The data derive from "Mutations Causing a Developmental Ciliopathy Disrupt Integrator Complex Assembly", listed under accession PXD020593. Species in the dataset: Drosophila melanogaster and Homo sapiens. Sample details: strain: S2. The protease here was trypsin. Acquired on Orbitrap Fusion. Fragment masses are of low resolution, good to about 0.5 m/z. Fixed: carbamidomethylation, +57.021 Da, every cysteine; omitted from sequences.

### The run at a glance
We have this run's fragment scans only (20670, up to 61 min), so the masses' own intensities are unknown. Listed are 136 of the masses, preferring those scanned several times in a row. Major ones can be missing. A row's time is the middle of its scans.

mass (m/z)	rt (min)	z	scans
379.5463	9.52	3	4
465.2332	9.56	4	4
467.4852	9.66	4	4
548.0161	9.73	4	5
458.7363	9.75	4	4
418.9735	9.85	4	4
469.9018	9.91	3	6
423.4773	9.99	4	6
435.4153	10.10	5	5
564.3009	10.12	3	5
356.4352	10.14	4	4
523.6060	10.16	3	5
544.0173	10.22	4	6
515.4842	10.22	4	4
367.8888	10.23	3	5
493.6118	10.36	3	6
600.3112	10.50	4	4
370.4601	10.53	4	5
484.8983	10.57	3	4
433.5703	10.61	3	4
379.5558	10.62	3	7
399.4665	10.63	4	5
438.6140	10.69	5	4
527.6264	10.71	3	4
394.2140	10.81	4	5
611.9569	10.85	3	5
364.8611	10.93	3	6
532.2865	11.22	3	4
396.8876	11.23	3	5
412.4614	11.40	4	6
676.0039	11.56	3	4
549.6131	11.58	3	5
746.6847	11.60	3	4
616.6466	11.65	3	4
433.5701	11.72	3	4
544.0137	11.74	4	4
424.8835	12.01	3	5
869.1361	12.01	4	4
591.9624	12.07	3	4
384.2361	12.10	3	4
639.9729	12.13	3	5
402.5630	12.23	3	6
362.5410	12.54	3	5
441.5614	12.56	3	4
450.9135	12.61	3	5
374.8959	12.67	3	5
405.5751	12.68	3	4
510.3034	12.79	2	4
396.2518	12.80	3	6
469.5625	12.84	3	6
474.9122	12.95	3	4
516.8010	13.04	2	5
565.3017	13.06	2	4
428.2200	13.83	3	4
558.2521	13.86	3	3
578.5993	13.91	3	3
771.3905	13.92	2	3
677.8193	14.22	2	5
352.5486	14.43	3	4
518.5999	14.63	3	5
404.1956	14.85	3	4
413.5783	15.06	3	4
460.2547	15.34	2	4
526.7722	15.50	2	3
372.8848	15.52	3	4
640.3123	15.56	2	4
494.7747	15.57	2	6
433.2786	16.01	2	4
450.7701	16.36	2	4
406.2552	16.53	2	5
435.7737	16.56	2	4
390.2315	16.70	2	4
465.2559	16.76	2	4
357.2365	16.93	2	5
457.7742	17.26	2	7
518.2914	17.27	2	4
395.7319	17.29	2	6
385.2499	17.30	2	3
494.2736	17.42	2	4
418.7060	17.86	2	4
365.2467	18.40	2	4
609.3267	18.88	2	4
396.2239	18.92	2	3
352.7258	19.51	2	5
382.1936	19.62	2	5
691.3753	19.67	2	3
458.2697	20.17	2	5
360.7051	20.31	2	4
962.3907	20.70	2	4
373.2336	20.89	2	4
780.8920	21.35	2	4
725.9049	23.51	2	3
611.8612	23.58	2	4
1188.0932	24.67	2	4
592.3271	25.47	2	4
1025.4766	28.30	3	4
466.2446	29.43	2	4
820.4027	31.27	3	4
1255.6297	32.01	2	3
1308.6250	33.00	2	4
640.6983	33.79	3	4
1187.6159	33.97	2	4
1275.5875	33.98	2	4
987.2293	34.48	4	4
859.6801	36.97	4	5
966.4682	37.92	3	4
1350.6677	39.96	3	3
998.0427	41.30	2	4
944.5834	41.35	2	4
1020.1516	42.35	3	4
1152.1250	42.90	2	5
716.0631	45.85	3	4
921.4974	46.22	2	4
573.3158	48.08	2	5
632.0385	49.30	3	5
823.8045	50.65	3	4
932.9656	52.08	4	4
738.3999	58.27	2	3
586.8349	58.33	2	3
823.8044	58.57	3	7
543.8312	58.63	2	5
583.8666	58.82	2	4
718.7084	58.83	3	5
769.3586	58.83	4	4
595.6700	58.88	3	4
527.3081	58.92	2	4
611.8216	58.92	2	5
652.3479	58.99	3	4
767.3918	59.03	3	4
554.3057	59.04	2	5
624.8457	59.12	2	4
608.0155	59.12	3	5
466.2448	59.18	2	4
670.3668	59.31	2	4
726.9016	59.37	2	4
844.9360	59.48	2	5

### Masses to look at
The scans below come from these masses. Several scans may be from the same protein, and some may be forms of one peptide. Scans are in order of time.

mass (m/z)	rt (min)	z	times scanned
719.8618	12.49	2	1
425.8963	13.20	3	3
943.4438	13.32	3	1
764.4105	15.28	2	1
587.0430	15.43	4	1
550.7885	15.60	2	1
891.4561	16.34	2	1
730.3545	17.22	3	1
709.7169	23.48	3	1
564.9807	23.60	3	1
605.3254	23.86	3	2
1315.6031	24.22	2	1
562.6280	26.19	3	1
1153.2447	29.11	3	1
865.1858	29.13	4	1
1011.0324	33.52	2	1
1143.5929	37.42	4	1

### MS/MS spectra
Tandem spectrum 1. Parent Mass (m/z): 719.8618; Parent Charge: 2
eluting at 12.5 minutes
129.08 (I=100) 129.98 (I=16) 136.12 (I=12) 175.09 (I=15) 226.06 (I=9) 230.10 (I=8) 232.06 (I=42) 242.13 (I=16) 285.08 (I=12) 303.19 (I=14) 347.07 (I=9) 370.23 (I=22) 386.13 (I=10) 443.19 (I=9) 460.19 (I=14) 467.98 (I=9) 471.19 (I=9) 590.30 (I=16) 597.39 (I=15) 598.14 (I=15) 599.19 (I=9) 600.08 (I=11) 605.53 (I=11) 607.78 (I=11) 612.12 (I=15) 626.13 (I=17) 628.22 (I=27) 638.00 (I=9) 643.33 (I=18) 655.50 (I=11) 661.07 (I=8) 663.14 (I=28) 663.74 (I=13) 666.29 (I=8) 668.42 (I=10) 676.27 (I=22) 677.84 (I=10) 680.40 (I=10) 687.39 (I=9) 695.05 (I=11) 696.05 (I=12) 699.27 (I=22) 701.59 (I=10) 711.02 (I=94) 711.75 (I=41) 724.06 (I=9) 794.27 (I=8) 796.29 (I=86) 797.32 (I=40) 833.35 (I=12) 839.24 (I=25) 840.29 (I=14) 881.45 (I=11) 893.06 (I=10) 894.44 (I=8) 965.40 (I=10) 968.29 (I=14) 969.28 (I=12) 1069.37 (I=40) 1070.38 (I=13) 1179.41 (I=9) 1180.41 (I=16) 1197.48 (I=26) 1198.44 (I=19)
Putative IDs: {"IKQTEYSEIDGR": "secure"}
Source protein: Lamin Dm0 (Lam, P08928)
Ions assigned: 136.12: Imm-Y | 175.09: y(1) | 232.06: y(2) | 242.13: b(2) | 347.07: y(3) | 370.23: b(3) | 443.19: y(4)-NH3 or a(4) | 460.19: y(4) | 471.19: b(4) | 676.27: y(6) | 711.02: precursor-H2O^2 | 711.75: precursor-NH3^2 | 833.35: b(7)-NH3 | 839.24: y(7) | 840.29: y(7)+i | 968.29: y(8) | 1069.37: y(9) | 1070.38: y(9)+i | 1180.41: y(10)-NH3 | 1197.48: y(10) | 1198.44: y(10)+i

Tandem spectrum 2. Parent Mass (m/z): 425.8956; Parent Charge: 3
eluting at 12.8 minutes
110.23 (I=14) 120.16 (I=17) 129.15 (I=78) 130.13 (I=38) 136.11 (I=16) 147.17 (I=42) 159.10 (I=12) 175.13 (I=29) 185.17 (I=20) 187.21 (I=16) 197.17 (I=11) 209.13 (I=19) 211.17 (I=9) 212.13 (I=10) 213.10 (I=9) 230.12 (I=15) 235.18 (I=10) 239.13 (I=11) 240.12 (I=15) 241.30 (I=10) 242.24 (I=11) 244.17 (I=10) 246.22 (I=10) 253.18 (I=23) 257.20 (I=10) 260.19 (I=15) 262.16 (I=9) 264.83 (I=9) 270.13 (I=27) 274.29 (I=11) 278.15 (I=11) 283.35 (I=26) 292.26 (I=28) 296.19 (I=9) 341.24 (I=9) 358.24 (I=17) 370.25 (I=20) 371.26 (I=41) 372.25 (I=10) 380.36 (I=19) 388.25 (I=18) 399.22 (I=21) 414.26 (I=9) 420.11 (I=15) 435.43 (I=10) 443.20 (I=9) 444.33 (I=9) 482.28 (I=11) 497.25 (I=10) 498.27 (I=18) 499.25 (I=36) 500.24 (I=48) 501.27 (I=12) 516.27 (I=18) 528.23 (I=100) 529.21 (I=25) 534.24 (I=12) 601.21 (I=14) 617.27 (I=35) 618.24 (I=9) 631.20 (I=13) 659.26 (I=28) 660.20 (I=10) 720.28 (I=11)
Putative IDs: {"LREEMTQQLK": "secure"}
Source protein: Lamin Dm0 (Lam, P08928)
Ions assigned: 129.15: y(1)-H2O | 147.17: y(1) | 260.19: y(2) | 264.83: b(4)^2 | 270.13: b(2) | 370.25: y(3)-H2O | 371.26: a(3) | 388.25: y(3) | 399.22: b(3) | 498.27: y(4)-H2O | 499.25: y(4)-NH3 | 516.27: y(4) | 528.23: b(4) | 529.21: b(4)+i | 617.27: y(5) | 618.24: y(5)+i | 659.26: b(5) | 660.20: b(5)+i

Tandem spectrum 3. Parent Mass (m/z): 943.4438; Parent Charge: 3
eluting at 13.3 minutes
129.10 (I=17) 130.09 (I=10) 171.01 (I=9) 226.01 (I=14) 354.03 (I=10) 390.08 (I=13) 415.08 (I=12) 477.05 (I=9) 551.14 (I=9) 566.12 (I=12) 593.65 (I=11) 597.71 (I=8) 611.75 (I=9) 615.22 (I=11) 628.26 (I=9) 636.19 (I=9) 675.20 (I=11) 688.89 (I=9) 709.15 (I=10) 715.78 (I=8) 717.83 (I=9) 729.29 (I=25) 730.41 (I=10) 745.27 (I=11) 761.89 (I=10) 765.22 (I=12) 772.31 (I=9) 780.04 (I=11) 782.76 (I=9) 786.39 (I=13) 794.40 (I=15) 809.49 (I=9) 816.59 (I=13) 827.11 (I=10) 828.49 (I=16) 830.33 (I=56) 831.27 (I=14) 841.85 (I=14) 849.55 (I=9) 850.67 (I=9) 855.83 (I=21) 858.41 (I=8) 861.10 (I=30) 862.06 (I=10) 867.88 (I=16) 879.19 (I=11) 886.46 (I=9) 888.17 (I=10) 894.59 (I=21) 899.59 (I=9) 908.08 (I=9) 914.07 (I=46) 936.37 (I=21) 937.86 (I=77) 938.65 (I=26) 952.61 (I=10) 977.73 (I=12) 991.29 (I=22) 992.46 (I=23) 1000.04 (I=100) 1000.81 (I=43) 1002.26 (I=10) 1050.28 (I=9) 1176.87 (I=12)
Putative IDs: {"RSVTAVDGNEQLYHQQGDPQQSNEK": "probable"}
Source protein: Lamin Dm0 (Lam, P08928)
Ions assigned: 129.10: a(1) or y(1)-H2O | 226.01: b(2)-H2O | 390.08: y(3) | 477.05: y(4) | 729.29: b(7) | 730.41: b(7)+i | 780.04: y(13)^2 | 786.39: b(8) | 830.33: y(7) | 831.27: y(7)+i | 914.07: b(16)^2 | 1000.04: b(18)^2 | 1002.26: y(9) | 1050.28: y(18)^2 | 1176.87: b(21)^2

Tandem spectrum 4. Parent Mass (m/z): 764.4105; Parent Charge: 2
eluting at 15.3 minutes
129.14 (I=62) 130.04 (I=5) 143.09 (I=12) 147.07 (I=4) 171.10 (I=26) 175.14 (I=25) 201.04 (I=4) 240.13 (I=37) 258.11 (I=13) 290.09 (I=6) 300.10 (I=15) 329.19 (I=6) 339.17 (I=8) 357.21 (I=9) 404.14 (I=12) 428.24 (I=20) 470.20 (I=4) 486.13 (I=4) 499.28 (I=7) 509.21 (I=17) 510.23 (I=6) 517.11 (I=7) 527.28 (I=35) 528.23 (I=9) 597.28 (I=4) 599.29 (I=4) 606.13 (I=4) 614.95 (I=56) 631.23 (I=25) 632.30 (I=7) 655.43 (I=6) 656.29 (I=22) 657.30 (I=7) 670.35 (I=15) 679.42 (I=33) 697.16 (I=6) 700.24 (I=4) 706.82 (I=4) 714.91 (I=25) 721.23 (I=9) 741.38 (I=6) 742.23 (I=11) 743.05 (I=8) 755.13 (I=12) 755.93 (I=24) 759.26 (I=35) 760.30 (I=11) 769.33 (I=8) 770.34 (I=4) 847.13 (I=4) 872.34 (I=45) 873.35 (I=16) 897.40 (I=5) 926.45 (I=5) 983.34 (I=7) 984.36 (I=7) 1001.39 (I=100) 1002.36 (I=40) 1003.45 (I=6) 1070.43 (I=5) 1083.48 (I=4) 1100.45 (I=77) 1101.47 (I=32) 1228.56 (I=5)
Putative IDs: {"VAEKVELQNLNDR": "secure"}
Source protein: Lamin Dm0 (Lam, P08928)
Ions assigned: 143.09: a(2) | 171.10: b(2) | 175.14: y(1) | 290.09: y(2) | 300.10: b(3) | 404.14: y(3) | 428.24: b(4) | 509.21: b(5)-H2O | 517.11: y(4) | 527.28: b(5) | 528.23: b(5)+i | 614.95: y(10)^2 | 631.23: y(5) | 632.30: y(5)+i | 656.29: b(6) | 657.30: b(6)+i | 670.35: y(11)-H2O^2 | 679.42: y(11)^2 | 714.91: y(12)^2 | 742.23: y(6)-NH3 | 755.13: precursor-H2O^2 | 759.26: y(6) | 760.30: y(6)+i | 769.33: b(7) | 770.34: b(7)+i | 872.34: y(7) | 873.35: y(7)+i | 897.40: b(8) | 983.34: y(8)-H2O | 984.36: y(8)-NH3 | 1001.39: y(8) | 1002.36: y(8)+i | 1083.48: y(9)-NH3 | 1100.45: y(9) | 1101.47: y(9)+i | 1228.56: y(10)

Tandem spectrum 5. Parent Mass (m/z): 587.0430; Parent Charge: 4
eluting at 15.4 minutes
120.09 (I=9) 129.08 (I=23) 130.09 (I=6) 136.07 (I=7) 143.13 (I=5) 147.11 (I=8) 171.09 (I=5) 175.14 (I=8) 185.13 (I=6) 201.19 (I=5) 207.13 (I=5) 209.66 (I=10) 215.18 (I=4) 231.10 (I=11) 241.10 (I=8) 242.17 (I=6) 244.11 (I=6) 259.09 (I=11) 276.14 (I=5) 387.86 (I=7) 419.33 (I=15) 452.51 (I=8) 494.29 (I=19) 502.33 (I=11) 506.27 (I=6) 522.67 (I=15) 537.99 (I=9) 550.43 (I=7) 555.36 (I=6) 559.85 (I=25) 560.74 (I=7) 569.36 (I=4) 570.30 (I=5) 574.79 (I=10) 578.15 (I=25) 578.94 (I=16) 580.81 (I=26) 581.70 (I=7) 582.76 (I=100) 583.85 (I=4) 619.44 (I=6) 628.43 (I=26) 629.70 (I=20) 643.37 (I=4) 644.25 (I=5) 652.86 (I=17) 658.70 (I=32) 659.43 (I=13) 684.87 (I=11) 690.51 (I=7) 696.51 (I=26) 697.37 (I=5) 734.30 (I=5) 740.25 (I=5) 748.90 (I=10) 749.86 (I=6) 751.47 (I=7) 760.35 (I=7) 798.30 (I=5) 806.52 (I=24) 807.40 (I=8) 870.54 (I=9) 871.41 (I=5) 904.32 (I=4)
Putative IDs: {"EELSFKDQIHSQEINESRR": "secure"}
Source protein: Lamin Dm0 (Lam, P08928)
Ions assigned: 120.09: Imm-F | 175.14: y(1) | 209.66: y(3)^2 | 231.10: a(2) | 241.10: b(2)-H2O | 259.09: b(2) | 419.33: y(10)^3 | 559.85: y(9)^2 | 580.81: y(14)^3 | 582.76: precursor-H2O^4 | 628.43: y(10)^2 | 629.70: y(15)^3 | 658.70: y(16)^3 | 684.87: y(11)^2 | 696.51: y(17)^3 | 734.30: b(6) | 748.90: y(12)^2 | 806.52: y(13)^2 | 870.54: y(14)^2

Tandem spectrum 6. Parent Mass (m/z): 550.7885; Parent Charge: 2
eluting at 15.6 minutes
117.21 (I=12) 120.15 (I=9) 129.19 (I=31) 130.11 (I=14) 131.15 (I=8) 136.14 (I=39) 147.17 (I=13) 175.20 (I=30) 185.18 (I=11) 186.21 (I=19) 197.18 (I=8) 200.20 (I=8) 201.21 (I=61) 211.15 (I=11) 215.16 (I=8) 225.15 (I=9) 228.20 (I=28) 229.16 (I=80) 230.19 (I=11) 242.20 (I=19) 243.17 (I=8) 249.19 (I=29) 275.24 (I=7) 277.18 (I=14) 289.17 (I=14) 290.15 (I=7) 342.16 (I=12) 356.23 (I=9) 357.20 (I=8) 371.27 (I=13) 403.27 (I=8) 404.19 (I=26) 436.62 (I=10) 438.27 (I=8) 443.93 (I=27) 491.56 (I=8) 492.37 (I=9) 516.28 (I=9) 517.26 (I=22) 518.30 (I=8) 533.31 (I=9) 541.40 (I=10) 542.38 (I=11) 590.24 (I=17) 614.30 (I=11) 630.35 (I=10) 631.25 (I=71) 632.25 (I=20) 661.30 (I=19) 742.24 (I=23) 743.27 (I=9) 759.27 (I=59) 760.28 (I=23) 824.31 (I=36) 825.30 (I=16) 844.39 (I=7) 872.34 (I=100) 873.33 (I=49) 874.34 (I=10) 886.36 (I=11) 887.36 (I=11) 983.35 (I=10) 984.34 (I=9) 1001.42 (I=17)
Compared with scan 4, this peptide measures about 427.24 Da lighter. The peaks in common include that scan's y(1), y(3), y(4), y(5), y(6), y(7) and y(8). Moved by the same mass: that scan's b(6) to 229.16 (b(2) here), b(7) to 342.16 (b(3) here).
Putative IDs: {"VELQNLNDR": "secure"}
Source protein: Lamin Dm0 (Lam, P08928)
Ions assigned: 175.20: y(1) | 201.21: a(2) | 211.15: b(2)-H2O | 229.16: b(2) | 342.16: b(3) | 404.19: y(3) | 517.26: y(4) | 518.30: y(4)+i | 614.30: y(5)-NH3 | 631.25: y(5) | 632.25: y(5)+i | 759.27: y(6) | 760.28: y(6)+i | 872.34: y(7) | 873.33: y(7)+i | 1001.42: y(8)

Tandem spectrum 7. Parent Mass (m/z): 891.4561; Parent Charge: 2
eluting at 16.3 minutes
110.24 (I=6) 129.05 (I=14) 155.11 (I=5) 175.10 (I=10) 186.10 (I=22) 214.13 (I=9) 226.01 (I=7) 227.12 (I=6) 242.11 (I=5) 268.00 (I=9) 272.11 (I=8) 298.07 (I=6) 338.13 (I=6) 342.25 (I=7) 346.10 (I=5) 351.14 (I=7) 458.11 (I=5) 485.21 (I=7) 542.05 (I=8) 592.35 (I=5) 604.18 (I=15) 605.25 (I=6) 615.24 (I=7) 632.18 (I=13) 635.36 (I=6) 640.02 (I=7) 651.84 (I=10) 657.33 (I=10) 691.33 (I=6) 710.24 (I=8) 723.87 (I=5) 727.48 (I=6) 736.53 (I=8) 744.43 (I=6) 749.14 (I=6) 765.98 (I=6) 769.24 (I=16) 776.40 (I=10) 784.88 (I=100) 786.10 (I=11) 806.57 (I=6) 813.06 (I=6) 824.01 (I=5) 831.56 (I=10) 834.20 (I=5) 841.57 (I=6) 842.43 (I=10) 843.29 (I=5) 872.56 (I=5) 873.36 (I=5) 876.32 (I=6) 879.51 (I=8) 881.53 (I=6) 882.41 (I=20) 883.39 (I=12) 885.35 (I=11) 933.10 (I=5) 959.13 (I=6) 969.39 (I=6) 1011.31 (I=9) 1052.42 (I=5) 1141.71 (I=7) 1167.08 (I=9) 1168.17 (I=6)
Putative IDs: {"NVPGLYQQLHQNQSR": "secure"}
Source protein: Smallminded, isoform A (smid, Q9VS62)
Ions assigned: 175.10: y(1) | 186.10: a(2) | 214.13: b(2) | 351.14: b(4)-NH3 | 615.24: y(5)-NH3 | 632.18: y(5) | 736.53: y(12)^2 | 744.43: a(7) | 769.24: y(6) | 784.88: y(13)^2

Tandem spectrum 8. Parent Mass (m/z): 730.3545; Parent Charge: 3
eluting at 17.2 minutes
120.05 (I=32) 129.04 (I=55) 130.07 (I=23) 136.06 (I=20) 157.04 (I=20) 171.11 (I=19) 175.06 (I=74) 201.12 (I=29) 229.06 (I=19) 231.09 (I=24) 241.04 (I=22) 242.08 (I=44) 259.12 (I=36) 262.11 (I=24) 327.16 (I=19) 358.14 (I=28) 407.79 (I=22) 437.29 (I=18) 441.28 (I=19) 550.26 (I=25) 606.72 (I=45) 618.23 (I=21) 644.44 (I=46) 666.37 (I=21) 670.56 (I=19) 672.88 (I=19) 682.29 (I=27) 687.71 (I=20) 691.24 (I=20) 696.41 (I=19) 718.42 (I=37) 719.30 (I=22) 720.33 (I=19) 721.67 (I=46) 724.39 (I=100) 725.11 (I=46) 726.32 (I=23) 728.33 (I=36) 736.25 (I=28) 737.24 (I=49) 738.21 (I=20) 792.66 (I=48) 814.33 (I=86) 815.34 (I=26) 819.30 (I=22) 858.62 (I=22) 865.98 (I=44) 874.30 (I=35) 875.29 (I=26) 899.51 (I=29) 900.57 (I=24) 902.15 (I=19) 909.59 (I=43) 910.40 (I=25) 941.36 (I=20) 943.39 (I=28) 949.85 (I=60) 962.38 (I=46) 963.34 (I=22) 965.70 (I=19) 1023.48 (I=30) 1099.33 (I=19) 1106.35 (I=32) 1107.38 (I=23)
Against scan 5, this peptide measures about 156.10 Da lighter. Recurring here: scan 5's b(2) and y(1). Shifted by that mass, divided by the ion's charge: scan 5's y(10)^2 to 550.26 (y(9)^2 here), y(13)^2 to 728.33 (y(12)^2 here), y(14)^2 to 792.66 (y(13)^2 here), y(17)^3 to 644.44 (y(16)^3 here).
Putative IDs: {"EELSFKDQIHSQEINESR": "secure"}
Source protein: Lamin Dm0 (Lam, P08928)
Ions assigned: 120.05: Imm-F | 157.04: y(1)-H2O | 175.06: y(1) | 231.09: a(2) | 241.04: b(2)-H2O | 259.12: b(2) | 262.11: y(2) | 441.28: b(4)-H2O | 550.26: y(9)^2 | 606.72: y(10)^2 or y(15)^3 | 618.23: y(5) | 644.44: y(16)^3 | 687.71: y(17)^3 | 721.67: b(12)^2 | 724.39: precursor-H2O^3 | 728.33: y(12)^2 | 792.66: y(13)^2 | 865.98: y(14)^2 | 909.59: y(15)^2 | 962.38: y(8) | 963.34: y(8)+i | 1099.33: y(9)

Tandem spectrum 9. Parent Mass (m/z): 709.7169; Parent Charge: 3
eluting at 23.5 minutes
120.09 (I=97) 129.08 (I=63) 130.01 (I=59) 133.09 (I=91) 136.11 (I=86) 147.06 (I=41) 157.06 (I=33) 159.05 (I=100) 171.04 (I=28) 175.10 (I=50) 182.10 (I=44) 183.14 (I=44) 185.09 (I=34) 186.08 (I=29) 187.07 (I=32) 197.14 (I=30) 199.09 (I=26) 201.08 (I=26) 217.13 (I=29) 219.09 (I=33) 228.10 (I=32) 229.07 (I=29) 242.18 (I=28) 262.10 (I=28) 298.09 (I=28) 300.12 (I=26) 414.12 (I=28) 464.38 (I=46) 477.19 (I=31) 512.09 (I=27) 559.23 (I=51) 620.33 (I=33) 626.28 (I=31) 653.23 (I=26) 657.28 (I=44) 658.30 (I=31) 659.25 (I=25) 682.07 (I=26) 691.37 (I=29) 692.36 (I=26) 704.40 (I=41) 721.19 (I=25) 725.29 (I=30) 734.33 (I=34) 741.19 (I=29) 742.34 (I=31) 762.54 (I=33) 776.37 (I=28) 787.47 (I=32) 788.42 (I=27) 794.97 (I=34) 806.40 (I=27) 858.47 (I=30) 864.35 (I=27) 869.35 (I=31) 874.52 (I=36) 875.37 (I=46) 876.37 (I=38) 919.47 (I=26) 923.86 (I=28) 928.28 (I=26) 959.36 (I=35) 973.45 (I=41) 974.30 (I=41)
Putative IDs: no confident match

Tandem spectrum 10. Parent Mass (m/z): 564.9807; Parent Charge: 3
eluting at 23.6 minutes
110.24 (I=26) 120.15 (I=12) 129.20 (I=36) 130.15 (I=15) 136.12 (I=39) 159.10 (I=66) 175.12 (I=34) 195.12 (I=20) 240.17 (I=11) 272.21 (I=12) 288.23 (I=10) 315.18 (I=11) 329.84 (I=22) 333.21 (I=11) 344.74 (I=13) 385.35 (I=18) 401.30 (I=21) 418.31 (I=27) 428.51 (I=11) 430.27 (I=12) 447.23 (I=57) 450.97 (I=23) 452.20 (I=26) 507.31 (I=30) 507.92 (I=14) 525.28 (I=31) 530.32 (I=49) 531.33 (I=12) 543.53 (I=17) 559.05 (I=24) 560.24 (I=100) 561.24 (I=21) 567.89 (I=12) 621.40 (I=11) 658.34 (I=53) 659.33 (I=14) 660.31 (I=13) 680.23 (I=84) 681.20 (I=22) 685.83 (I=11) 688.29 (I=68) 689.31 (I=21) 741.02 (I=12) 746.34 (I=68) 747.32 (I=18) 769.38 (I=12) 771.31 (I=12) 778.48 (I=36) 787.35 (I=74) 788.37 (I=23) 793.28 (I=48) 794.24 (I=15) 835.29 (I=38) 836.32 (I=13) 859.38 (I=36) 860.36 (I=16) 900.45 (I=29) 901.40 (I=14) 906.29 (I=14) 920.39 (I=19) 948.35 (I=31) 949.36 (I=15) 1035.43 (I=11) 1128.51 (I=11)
Putative IDs: {"HGQEIDLLEKELIR": "secure"}
Source protein: Lamin Dm0 (Lam, P08928)
Ions assigned: 175.12: y(1) | 195.12: b(2) | 288.23: y(2) | 329.84: y(5)^2 | 401.30: y(3) | 450.97: y(7)^2 | 452.20: b(4) | 507.31: y(8)^2 | 530.32: y(4) | 531.33: y(4)+i | 559.05: precursor-H2O^3 | 621.40: y(10)^2 | 658.34: y(5) | 659.33: y(5)+i | 680.23: b(6) | 681.20: b(6)+i | 685.83: y(11)^2 | 741.02: y(12)-H2O^2 | 769.38: y(6)-H2O or y(13)-H2O^2 | 778.48: y(13)^2 | 787.35: y(6) | 788.37: y(6)+i | 793.28: b(7) | 794.24: b(7)+i | 900.45: y(7) | 901.40: y(7)+i | 906.29: b(8) | 1035.43: b(9) | 1128.51: y(9)

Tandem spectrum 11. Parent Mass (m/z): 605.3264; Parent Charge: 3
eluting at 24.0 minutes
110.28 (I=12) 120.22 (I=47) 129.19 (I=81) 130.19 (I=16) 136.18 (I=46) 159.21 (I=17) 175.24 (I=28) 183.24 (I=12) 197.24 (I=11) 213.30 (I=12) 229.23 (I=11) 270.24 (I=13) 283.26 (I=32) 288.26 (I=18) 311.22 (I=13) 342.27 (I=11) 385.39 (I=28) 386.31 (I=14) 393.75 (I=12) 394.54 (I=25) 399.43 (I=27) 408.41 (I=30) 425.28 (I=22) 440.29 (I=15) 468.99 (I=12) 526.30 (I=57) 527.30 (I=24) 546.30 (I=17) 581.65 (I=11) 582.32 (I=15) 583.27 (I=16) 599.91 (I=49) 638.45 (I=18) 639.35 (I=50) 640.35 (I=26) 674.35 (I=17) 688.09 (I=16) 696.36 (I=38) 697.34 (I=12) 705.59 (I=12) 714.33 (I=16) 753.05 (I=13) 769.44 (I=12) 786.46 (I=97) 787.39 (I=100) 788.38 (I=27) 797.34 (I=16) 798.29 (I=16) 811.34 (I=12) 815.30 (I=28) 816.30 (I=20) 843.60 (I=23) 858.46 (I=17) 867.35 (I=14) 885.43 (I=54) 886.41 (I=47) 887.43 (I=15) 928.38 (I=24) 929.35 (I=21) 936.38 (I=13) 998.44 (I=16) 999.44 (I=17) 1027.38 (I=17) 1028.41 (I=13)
Putative IDs: {"KLNEDLNEALKELER": "secure"}
Source protein: Lamin Dm0 (Lam, P08928)
Ions assigned: 175.24: y(1) | 546.30: y(4) | 582.32: b(5)-H2O | 583.27: b(5)-NH3 | 674.35: y(5) | 696.36: b(6)-NH3 | 697.34: b(6)-NH3+i | 769.44: y(6)-H2O | 787.39: y(6) | 788.38: y(6)+i | 843.60: y(14)^2 | 858.46: y(7) | 1027.38: b(9) | 1028.41: b(9)+i

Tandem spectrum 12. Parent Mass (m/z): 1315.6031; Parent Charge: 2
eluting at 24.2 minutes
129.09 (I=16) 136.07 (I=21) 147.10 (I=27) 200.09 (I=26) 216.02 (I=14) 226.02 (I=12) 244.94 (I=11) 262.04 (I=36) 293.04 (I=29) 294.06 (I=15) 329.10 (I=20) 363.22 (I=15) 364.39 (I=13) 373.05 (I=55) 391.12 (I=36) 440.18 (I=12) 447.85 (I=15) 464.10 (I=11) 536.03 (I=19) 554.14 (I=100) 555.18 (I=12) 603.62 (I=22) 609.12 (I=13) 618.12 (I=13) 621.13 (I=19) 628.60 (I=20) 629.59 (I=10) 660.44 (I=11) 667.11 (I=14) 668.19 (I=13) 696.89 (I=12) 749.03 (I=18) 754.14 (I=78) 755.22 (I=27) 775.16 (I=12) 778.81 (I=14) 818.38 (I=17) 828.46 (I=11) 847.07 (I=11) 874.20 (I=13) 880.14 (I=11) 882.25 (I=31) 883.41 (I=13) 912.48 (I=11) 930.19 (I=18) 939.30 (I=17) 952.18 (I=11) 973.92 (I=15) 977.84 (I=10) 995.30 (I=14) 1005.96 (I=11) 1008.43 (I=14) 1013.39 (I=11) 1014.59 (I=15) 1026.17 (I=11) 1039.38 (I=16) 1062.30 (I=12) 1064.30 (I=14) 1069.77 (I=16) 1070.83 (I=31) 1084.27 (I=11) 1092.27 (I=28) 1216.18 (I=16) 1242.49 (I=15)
Putative IDs: {"AQYEEQMQINRDEIQSLYEDK": "secure"}
Source protein: Lamin Dm0 (Lam, P08928)
Ions assigned: 129.09: y(1)-H2O | 136.07: Imm-Y | 147.10: y(1) | 200.09: b(2) | 244.94: y(2)-NH3 | 262.04: y(2) | 363.22: b(3) | 373.05: y(3)-H2O | 391.12: y(3) | 464.10: a(4) | 554.14: y(4) | 555.18: y(4)+i | 621.13: b(5) | 667.11: y(5) | 749.03: b(6) | 754.14: y(6) | 755.22: y(6)+i | 880.14: b(7) | 882.25: y(7) | 883.41: y(7)+i | 995.30: y(8) | 1008.43: b(8) | 1216.18: y(19)^2

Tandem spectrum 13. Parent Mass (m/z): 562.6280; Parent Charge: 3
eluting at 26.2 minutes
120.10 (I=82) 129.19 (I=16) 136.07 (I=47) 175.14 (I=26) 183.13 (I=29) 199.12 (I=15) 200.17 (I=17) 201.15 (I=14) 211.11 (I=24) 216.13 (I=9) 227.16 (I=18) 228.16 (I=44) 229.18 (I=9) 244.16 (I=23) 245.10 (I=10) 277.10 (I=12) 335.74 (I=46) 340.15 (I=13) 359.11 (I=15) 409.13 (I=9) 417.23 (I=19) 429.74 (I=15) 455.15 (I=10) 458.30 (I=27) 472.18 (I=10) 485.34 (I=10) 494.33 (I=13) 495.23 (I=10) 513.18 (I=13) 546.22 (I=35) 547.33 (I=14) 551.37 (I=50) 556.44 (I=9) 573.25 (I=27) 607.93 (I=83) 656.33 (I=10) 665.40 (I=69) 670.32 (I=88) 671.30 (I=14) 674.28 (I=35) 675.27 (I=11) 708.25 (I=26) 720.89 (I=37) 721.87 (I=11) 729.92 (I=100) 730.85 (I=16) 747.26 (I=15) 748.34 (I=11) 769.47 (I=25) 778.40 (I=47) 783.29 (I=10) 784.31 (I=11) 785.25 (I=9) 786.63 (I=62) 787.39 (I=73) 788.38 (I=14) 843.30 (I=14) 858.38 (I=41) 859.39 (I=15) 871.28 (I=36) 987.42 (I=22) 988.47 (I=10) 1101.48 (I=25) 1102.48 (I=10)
Compared with scan 11, the neutral mass is about 128.10 Da lighter. The peaks in common include scan 11's y(1), y(4), y(5), y(6) and y(7).
Putative IDs: {"LNEDLNEALKELER": "secure"}
Source protein: Lamin Dm0 (Lam, P08928)
Ions assigned: 175.14: y(1) | 228.16: b(2) | 417.23: y(3) | 429.74: y(7)^2 | 455.15: b(4)-NH3 | 472.18: b(4) | 485.34: y(8)-H2O^2 | 494.33: y(8)^2 | 546.22: y(4) | 547.33: y(4)+i | 551.37: y(9)^2 | 607.93: y(10)^2 | 656.33: y(5)-H2O or y(11)-H2O^2 | 665.40: y(11)^2 | 674.28: y(5) | 675.27: y(5)+i | 729.92: y(12)^2 | 786.63: y(13)^2 | 787.39: y(6) | 788.38: y(6)+i | 858.38: y(7) | 859.39: y(7)+i | 987.42: y(8) | 988.47: y(8)+i | 1101.48: y(9) | 1102.48: y(9)+i

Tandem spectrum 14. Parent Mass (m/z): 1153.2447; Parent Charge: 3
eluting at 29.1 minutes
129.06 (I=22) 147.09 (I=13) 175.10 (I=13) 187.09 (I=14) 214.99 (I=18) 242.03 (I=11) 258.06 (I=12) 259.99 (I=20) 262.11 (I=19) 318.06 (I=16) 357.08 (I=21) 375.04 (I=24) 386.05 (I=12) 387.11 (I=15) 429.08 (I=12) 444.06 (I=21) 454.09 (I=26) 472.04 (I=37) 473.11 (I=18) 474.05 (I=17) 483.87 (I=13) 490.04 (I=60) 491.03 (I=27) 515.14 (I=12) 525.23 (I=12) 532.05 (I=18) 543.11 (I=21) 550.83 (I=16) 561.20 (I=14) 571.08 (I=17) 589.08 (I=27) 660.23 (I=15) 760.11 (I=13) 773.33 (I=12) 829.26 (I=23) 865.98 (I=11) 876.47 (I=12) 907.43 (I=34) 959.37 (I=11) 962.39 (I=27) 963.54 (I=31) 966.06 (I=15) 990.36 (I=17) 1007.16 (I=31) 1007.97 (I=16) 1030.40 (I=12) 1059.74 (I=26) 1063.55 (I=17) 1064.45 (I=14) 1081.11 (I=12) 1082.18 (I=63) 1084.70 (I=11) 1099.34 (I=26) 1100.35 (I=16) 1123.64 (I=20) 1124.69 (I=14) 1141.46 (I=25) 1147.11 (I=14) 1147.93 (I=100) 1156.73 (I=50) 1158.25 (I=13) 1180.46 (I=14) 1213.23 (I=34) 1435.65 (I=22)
Relative to scan 8, this peptide measures about 1268.67 Da heavier. Recurring here: scan 8's y(1), y(2), y(8), y(9) and y(14)^2.
Putative IDs: {"VDLENTIQSLREELSFKDQIHSQEINESR": "probable"}
Source protein: Lamin Dm0 (Lam, P08928)
Ions assigned: 175.10: y(1) | 187.09: a(2) | 214.99: b(2) | 262.11: y(2) | 571.08: b(5) | 865.98: y(14)^2 | 962.39: y(8) | 963.54: y(24)^3 | 966.06: y(16)^2 | 1030.40: y(17)^2 | 1059.74: b(18)^2 | 1082.18: y(27)^3 | 1099.34: y(9) | 1100.35: y(9)+i | 1123.64: b(19)^2 | 1180.46: b(20)^2

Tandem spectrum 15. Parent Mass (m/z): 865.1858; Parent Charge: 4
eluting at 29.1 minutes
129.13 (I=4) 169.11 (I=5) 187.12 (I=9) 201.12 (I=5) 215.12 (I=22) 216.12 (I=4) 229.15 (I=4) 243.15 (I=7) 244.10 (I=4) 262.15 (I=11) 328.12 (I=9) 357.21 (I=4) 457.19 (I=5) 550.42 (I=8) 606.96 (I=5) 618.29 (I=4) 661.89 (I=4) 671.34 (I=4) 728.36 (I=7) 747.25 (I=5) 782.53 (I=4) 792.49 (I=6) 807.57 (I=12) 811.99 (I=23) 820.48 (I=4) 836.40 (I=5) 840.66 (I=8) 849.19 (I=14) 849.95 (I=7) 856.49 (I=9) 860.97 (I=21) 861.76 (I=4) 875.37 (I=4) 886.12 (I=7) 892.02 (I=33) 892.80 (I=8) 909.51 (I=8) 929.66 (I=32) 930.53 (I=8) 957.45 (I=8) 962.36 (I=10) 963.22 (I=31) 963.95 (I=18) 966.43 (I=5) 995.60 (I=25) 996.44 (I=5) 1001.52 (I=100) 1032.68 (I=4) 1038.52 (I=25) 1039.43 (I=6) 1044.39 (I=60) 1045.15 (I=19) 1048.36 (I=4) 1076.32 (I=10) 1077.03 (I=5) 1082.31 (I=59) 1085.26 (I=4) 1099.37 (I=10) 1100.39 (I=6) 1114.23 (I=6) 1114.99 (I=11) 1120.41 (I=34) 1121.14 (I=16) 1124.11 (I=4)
Same neutral mass as scan 14, in a different charge state and at about the same time. The peaks in common include that scan's b(2), y(2), y(8), y(9) and y(24)^3.
Putative IDs: {"VDLENTIQSLREELSFKDQIHSQEINESR": "secure"}
Source protein: Lamin Dm0 (Lam, P08928)
Ions assigned: 187.12: a(2) | 215.12: b(2) | 262.15: y(2) | 328.12: b(3) | 457.19: b(4) | 618.29: y(5) | 728.36: y(12)^2 | 747.25: y(6) | 792.49: y(13)^2 | 811.99: b(14)-H2O^2 | 849.19: y(21)^3 | 860.97: precursor-H2O^4 | 875.37: y(7) | 892.02: y(22)^3 | 909.51: y(15)^2 | 929.66: y(23)^3 | 962.36: y(8) | 963.22: y(24)^3 | 1044.39: y(26)^3 | 1082.31: y(27)^3 or y(9)-NH3 | 1099.37: y(9) | 1100.39: y(9)+i | 1114.99: b(19)-NH3^2 or b(19)-H2O^2 | 1120.41: y(28)^3

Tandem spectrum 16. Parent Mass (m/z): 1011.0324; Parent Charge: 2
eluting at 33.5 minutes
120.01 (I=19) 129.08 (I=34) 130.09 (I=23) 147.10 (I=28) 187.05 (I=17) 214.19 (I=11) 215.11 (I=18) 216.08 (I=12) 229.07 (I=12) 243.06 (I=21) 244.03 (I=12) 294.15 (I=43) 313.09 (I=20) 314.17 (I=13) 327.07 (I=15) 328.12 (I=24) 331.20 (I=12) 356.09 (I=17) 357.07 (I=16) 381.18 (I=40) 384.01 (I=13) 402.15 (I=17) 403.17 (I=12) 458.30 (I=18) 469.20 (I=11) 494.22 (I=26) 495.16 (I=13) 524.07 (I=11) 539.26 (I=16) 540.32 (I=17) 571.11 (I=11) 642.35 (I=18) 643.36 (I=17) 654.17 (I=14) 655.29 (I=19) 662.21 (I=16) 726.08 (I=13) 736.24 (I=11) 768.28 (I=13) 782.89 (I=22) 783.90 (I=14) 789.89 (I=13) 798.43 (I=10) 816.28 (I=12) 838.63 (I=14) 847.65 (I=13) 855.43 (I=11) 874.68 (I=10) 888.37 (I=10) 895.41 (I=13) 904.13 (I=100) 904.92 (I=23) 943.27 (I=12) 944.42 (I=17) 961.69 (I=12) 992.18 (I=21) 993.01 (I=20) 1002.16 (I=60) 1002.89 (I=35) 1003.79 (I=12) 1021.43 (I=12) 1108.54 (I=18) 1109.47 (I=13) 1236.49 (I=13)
Putative IDs: {"VDLENTIQSLREELSFK": "secure"}
Source protein: Lamin Dm0 (Lam, P08928)
Ions assigned: 120.01: Imm-F | 129.08: y(1)-H2O | 147.10: y(1) | 187.05: a(2) | 215.11: b(2) | 294.15: y(2) | 328.12: b(3) | 381.18: y(3) | 494.22: y(4) | 571.11: b(5) | 655.29: b(6)-NH3 | 726.08: y(12)^2 | 768.28: b(7)-NH3 | 782.89: y(13)^2 | 847.65: y(14)^2 | 895.41: b(8)-H2O | 904.13: y(15)^2 | 961.69: y(16)^2 | 1002.16: precursor-H2O^2 | 1002.89: precursor-NH3^2 | 1021.43: y(8) | 1108.54: y(9) | 1109.47: y(9)+i | 1236.49: y(10)

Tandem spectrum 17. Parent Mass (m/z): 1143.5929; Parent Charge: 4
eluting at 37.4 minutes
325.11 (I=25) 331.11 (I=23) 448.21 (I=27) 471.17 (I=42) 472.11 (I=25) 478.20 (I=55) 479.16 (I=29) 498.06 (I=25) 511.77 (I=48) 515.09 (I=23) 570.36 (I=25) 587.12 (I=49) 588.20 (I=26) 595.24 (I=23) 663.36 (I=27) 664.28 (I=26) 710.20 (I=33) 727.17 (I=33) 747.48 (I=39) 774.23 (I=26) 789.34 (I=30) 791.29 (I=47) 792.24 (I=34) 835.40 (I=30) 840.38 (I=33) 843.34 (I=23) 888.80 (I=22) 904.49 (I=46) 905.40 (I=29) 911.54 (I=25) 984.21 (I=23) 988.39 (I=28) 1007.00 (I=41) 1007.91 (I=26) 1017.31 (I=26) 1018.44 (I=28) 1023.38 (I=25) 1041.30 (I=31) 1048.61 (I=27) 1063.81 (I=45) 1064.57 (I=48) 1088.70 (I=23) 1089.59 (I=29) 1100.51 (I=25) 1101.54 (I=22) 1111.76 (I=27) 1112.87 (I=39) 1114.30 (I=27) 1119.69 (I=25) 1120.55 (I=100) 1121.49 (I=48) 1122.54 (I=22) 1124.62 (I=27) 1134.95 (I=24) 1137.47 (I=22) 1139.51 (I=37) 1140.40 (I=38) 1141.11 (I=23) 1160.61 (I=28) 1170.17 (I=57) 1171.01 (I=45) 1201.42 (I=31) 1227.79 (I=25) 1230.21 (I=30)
Putative IDs: not identified

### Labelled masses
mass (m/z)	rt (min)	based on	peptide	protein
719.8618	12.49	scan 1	IKQTEYSEIDGR	Lam
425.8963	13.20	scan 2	LREEMTQQLK	Lam
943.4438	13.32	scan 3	RSVTAVDGNEQLYHQQGDPQQSNEK	Lam
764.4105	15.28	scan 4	VAEKVELQNLNDR	Lam
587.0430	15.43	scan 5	EELSFKDQIHSQEINESRR	Lam
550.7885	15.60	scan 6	VELQNLNDR	Lam
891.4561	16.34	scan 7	NVPGLYQQLHQNQSR	smid
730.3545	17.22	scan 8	EELSFKDQIHSQEINESR	Lam
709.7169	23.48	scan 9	unassigned	-
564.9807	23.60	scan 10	HGQEIDLLEKELIR	Lam
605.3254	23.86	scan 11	KLNEDLNEALKELER	Lam
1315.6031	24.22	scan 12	AQYEEQMQINRDEIQSLYEDK	Lam
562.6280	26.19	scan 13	LNEDLNEALKELER	Lam
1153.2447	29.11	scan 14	VDLENTIQSLREELSFKDQIHSQEINESR	Lam
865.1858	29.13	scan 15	VDLENTIQSLREELSFKDQIHSQEINESR	Lam
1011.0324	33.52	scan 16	VDLENTIQSLREELSFK	Lam
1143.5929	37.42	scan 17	unassigned	-

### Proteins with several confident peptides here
- Scans 1, 2, 3, 4, 5, 6, 8, 10, 11, 12, 13, 14, 15 and 16: 13 peptides of Lamin Dm0 (Lam, P08928). These scans cover residues 52-64, 180-194, 214-255, 273-293, 357-380 and 594-618 of its 622 residues.